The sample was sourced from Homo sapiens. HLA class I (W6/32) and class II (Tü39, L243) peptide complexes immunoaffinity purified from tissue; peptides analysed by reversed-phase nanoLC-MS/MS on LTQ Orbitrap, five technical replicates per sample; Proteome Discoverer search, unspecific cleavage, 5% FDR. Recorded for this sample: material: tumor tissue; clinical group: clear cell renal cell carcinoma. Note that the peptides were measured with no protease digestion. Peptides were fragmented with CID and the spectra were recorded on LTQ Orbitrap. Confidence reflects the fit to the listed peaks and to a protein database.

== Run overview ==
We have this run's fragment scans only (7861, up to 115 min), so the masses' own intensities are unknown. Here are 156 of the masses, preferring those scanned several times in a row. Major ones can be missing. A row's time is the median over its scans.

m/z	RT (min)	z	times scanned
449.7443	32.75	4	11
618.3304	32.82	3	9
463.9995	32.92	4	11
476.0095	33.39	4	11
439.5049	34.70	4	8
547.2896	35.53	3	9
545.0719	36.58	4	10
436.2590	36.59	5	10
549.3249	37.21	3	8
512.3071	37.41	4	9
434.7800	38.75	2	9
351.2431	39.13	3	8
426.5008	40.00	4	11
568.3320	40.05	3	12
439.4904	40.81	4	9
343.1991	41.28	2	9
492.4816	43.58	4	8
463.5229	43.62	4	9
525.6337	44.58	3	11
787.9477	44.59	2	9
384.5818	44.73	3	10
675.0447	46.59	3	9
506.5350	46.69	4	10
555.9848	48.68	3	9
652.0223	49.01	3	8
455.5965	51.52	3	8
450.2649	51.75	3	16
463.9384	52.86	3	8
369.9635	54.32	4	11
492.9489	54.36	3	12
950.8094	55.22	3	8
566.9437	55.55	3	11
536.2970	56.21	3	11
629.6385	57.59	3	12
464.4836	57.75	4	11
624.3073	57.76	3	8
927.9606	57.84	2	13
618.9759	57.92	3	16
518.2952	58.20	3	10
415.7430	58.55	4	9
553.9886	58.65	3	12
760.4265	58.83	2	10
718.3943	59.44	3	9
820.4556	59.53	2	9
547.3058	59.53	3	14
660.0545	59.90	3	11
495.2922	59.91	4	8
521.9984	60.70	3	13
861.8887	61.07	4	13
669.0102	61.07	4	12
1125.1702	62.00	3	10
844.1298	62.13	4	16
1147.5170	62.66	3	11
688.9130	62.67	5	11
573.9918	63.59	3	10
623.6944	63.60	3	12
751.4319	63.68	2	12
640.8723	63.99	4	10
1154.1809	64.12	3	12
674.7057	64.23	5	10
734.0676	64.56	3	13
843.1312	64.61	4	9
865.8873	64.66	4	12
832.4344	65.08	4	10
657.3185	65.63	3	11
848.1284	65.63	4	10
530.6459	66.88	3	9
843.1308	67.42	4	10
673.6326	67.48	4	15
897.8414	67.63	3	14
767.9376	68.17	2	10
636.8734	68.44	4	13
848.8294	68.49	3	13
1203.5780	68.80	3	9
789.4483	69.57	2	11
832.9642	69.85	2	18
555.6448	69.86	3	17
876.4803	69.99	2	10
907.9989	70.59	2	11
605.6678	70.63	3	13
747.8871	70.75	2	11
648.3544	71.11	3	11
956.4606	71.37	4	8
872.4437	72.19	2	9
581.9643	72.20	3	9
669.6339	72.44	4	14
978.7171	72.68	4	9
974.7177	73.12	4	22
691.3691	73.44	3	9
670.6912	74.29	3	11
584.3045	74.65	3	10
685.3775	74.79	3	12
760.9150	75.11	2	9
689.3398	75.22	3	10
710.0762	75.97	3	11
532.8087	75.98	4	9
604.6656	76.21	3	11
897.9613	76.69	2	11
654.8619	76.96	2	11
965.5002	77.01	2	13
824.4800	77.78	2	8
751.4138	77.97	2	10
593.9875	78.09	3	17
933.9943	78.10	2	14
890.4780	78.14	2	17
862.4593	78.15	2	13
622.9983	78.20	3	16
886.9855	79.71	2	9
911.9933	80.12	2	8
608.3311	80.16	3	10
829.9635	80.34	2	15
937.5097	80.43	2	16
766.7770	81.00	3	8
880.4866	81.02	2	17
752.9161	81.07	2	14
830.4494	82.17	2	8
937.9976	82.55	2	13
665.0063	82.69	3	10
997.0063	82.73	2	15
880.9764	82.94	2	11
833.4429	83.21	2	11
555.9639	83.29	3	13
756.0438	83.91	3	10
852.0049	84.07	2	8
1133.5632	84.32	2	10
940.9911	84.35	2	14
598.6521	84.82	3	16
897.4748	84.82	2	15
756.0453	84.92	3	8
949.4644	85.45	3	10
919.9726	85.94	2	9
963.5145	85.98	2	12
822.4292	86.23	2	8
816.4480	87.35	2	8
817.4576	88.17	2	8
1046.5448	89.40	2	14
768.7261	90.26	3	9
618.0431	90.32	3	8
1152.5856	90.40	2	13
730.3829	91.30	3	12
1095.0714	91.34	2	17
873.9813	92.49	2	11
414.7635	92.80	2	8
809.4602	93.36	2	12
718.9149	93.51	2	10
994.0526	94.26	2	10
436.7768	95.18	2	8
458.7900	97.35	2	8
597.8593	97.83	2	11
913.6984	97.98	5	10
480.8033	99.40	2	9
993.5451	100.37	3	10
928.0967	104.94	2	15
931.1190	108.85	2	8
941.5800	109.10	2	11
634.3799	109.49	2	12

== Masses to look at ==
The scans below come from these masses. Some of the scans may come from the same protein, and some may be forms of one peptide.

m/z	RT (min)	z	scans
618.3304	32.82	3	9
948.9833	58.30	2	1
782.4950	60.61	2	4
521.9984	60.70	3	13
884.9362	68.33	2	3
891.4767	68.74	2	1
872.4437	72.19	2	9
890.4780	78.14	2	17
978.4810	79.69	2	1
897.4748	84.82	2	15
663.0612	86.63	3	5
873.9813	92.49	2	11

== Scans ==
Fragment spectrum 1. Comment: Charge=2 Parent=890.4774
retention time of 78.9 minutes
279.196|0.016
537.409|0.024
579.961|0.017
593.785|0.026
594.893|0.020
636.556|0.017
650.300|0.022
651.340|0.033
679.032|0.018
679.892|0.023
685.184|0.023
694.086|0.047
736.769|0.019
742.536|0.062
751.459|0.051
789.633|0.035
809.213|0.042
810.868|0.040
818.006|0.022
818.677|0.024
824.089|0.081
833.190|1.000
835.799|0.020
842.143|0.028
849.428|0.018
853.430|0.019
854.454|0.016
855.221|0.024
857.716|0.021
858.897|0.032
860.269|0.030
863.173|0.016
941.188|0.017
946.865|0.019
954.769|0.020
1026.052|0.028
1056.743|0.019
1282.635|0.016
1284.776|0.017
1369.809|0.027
Fragment assignments: none
Proposed peptide: unknown

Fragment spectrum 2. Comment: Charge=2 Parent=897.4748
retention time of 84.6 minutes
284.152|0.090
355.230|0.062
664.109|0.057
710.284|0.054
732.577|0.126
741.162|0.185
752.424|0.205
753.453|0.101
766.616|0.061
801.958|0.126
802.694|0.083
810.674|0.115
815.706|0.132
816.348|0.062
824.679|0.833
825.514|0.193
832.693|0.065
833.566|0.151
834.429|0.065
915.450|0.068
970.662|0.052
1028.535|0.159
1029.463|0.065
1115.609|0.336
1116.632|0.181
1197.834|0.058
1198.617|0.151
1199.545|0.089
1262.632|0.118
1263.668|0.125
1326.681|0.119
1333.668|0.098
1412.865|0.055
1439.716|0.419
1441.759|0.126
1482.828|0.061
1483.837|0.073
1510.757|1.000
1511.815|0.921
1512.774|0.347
Fragment assignments: y6 (752.42) | y7 +Y (915.45) | y8 +L (1028.54) | y9 +S (1115.61) | y10 +F (1262.63) | y11 +A (1333.67) | b10 (1198.62) | b11 +Q (1326.68) | b12 +L (1439.72) | b13 +A (1510.76)
Proposed peptide: LAEFAFSLYRQLAHQ
Conf.: 0.99

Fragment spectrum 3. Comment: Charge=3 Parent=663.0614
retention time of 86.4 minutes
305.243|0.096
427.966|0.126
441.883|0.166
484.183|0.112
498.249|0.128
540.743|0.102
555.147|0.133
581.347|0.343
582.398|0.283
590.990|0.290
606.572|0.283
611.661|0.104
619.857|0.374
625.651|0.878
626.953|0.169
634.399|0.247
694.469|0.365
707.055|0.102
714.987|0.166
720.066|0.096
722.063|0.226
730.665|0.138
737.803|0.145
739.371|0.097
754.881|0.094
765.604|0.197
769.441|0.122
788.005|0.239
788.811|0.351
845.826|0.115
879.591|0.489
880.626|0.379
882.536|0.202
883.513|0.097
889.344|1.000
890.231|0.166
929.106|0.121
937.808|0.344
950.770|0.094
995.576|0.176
Fragment assignments: y5 (581.35) | y14(2+) (788.01) | b8 (882.54) | b9 +L (995.58)
Proposed peptide: LPSDTRLVLLNAIYLSAK
Conf.: 0.60
Alternatives: LDRTGLIEKKRLNRM[Oxidation]K (0.10); something unlisted (0.30)
Another sequence also explains some of the peaks.

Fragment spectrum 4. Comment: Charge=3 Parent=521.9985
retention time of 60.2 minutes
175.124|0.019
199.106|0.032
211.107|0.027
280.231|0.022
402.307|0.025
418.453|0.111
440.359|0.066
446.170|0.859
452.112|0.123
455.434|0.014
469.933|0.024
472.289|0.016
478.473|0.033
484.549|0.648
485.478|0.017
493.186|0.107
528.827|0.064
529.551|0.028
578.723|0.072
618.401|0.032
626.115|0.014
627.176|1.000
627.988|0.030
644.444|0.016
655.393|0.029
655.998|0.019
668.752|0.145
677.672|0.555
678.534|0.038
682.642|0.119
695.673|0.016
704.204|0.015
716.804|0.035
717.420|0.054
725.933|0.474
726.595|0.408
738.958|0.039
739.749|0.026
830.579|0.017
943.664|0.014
Fragment assignments: y1 +R (175.12) | y5 (644.44) | y7(2+) +IW (472.29) | y8(2+) +L (528.83) | y12(2+) (725.93) | y10-NH3(2+) (618.40) | y12-NH3(2+) (717.42)
Proposed peptide: IPTPVLIWNKVKR
Conf.: 0.90

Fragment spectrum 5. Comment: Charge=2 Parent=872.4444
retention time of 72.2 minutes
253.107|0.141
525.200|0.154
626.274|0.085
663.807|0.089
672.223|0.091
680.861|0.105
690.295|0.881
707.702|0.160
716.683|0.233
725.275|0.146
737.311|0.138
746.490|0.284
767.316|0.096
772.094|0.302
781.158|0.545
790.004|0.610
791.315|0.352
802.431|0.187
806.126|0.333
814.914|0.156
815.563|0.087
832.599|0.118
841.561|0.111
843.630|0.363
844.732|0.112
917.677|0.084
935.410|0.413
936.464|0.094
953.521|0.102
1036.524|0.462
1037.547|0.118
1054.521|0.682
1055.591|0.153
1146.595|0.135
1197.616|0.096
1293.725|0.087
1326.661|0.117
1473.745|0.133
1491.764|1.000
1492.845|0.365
Fragment assignments: y10 (1146.60) | y13 +PTF (1491.76) | y14(2+) +H (814.91) | b9 (1054.52) | y13-H2O (1473.75) | b8-NH3 (936.46) | b9-H2O (1036.52) | b12-H2O(2+) (680.86)
Proposed peptide: DHPTFNKITPNLAEF
Conf.: 0.90

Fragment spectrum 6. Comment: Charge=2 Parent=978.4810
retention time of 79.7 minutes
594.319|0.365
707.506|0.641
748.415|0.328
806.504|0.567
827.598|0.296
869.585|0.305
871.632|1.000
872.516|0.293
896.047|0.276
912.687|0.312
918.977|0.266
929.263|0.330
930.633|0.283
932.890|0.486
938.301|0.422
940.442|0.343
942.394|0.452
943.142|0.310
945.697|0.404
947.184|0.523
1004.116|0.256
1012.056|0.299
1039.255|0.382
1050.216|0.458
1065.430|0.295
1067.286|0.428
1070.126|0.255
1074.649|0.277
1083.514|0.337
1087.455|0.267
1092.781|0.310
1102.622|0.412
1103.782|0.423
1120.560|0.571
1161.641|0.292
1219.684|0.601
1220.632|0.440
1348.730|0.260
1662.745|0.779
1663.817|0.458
Fragment assignments: y5 (594.32) | y7 +VL (806.50) | y10 +ENA (1120.56) | y11 +V (1219.68) | y12 +E (1348.73) | y13(2+) +F (748.42) | b15 (1662.75) | y10-H2O (1102.62)
Proposed peptide: VDMDFEVENAVLGKDFK
Conf.: 0.80
Alternatives: something unlisted (0.20)

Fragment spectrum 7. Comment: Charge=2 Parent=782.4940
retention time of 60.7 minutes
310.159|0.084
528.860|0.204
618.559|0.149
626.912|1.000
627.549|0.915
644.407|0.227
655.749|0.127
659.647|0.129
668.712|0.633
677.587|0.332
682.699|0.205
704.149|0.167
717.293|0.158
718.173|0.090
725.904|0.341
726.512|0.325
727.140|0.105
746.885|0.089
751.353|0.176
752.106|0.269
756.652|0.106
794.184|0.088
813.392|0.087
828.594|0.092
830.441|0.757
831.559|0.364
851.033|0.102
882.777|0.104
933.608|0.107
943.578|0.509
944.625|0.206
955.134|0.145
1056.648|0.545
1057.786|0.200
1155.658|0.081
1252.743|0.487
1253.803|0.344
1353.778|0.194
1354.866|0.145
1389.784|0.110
Fragment assignments: y5 (644.41) | y7 +IW (943.58) | y8 +L (1056.65) | y10 +PV (1252.74) | y10(2+) (626.91) | y11 +T (1353.78) | b12 (1389.78)
Proposed peptide: IPTPVLIWNKVKR
Conf.: 0.90

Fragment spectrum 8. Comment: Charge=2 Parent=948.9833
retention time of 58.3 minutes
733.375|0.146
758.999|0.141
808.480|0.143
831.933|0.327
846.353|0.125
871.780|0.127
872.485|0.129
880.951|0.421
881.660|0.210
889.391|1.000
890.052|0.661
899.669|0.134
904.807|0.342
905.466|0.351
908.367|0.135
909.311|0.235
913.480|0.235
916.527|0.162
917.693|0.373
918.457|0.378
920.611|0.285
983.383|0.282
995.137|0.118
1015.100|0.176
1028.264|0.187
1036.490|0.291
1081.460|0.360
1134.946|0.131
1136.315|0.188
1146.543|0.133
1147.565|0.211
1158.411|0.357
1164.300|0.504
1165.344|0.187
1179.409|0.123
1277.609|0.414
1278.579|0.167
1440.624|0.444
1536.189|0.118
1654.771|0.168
Fragment assignments: y8 (905.47) | y9 +M (1036.49) | y11 +LQ (1277.61) | y12 +Y (1440.62) | y14 +TL (1654.77) | b14(2+) (831.93) | y10-H2O (1146.54) | b15-NH3(2+) (880.95)
Proposed peptide: KNTLYLQMNSLRAEDT
Conf.: 0.90

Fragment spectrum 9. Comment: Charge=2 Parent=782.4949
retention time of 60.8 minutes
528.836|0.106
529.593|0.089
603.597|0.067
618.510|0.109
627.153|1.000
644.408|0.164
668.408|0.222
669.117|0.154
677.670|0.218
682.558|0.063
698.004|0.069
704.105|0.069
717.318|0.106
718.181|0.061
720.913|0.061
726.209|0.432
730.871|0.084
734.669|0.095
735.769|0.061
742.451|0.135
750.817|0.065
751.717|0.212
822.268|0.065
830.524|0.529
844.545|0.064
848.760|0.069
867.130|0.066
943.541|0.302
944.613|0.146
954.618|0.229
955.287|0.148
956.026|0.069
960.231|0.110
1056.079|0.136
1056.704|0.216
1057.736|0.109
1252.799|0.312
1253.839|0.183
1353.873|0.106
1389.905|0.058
Fragment assignments: y6 (830.52) | y8 +LI (1056.70) | y8(2+) (528.84) | y10 +PV (1252.80) | y11 +T (1353.87) | b12 (1389.91) | y11-H2O(2+) (668.41)
Proposed peptide: IPTPVLIWNKVKR
Conf.: 0.99

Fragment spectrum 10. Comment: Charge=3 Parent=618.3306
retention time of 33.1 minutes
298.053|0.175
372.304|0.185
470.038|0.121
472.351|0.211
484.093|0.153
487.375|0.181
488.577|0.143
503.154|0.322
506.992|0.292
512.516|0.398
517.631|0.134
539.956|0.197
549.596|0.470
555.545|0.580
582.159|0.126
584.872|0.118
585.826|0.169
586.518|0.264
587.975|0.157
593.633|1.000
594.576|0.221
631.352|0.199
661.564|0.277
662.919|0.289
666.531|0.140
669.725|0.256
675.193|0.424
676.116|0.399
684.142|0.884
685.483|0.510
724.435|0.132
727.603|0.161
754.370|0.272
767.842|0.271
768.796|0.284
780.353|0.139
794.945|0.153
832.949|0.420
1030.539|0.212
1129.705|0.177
Fragment assignments: b12(2+) (631.35)
Proposed peptide: HPPNRSAPHLPGLMCLL
Conf.: 0.30
Alternatives: something unlisted (0.70)

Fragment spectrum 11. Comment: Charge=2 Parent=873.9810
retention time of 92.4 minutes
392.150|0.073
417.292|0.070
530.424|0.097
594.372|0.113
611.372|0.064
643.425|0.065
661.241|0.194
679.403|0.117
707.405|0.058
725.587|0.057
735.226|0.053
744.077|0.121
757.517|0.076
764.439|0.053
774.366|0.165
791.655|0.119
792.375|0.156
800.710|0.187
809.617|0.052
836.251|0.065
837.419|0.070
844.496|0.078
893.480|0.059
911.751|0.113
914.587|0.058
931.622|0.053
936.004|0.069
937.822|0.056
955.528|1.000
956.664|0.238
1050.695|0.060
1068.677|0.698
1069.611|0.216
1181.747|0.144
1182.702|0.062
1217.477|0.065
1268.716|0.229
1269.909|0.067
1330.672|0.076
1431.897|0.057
Fragment assignments: y8 (955.53) | y11 +SII (1268.72) | b7 (792.38) | b12 (1330.67) | y12-H2O(2+) (707.41) | b7-H2O (774.37) | int PMY (392.15)
Proposed peptide: SPMYSIITPNILRLE
Conf.: 0.90

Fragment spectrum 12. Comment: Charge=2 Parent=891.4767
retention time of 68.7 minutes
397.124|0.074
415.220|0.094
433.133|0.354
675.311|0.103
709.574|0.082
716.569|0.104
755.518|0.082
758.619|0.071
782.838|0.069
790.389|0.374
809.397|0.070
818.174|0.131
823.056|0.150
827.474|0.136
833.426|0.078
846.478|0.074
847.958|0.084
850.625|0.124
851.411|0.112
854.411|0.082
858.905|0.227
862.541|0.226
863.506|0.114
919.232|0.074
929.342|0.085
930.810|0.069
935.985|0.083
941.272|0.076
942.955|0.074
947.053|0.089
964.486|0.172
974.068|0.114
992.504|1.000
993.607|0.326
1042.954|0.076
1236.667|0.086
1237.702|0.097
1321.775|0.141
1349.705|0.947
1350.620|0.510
Fragment assignments: y7 (790.39) | y11 (1350.62) | b9 (1236.67) | b10 +L (1349.71) | y6-H2O (675.31) | y13-NH3(2+) (809.40)
Proposed peptide: FRKFHYLPFLPSTE
Conf.: 0.90

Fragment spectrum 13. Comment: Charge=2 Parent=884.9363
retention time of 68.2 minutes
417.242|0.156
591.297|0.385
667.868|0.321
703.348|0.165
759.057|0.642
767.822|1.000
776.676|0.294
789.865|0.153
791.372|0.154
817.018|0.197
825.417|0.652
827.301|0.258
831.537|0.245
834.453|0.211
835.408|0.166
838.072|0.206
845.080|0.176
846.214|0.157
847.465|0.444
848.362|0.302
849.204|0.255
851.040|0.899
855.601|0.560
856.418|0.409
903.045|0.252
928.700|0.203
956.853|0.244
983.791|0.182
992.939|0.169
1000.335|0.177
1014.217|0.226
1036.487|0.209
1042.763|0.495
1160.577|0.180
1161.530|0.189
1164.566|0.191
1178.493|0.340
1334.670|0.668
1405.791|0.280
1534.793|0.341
Fragment assignments: y5 (591.30) | y7 +SL (791.37) | y9 +MN (1036.49) | y10 +Q (1164.57) | b11 (1334.67) | b11(2+) (667.87) | b12 +A (1405.79) | b12(2+) (703.35) | b13 +E (1534.79) | b14(2+) +D (825.42) | b10-H2O (1160.58) | b10-NH3 (1161.53)
Proposed peptide: NTLYLQMNSLRAEDT
Conf.: 0.98

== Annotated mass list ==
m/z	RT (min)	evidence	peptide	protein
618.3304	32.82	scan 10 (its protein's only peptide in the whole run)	HPPNRSAPHLPGLMCLL (only a guess)	PELP1, if the peptide is right (rests on one peptide)
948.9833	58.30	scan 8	KNTLYLQMNSLRAEDT	IGHV3-30-5 (or a close relative)
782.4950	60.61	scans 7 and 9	IPTPVLIWNKVKR	IGFBP7
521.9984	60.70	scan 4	IPTPVLIWNKVKR	IGFBP7
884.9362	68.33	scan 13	NTLYLQMNSLRAEDT	IGHV3-30-5 (or a close relative)
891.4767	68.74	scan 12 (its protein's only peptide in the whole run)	FRKFHYLPFLPSTE	HLA-DRA (rests on one peptide)
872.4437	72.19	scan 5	DHPTFNKITPNLAEF	SERPINA1
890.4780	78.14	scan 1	unassigned	-
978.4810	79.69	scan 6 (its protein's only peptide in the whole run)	VDMDFEVENAVLGKDFK (uncertain)	F13A1, if the peptide is right (rests on one peptide)
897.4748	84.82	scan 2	LAEFAFSLYRQLAHQ	SERPINA1
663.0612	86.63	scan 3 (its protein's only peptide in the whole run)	LPSDTRLVLLNAIYLSAK (uncertain)	SERPING1, if the peptide is right (rests on one peptide)
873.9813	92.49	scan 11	SPMYSIITPNILRLE	C3

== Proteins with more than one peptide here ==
- Scans 2 and 5: 2 peptides of Alpha-1-antitrypsin (SERPINA1, P01009). These scans cover residues 43-68 of its 418 residues.
- Scans 8 and 13: 2 peptides of Immunoglobulin heavy variable 3-30-5 (IGHV3-30-5, P0DP03). These scans cover residues 95-110 of its 117 residues. Each could also come from a close relative.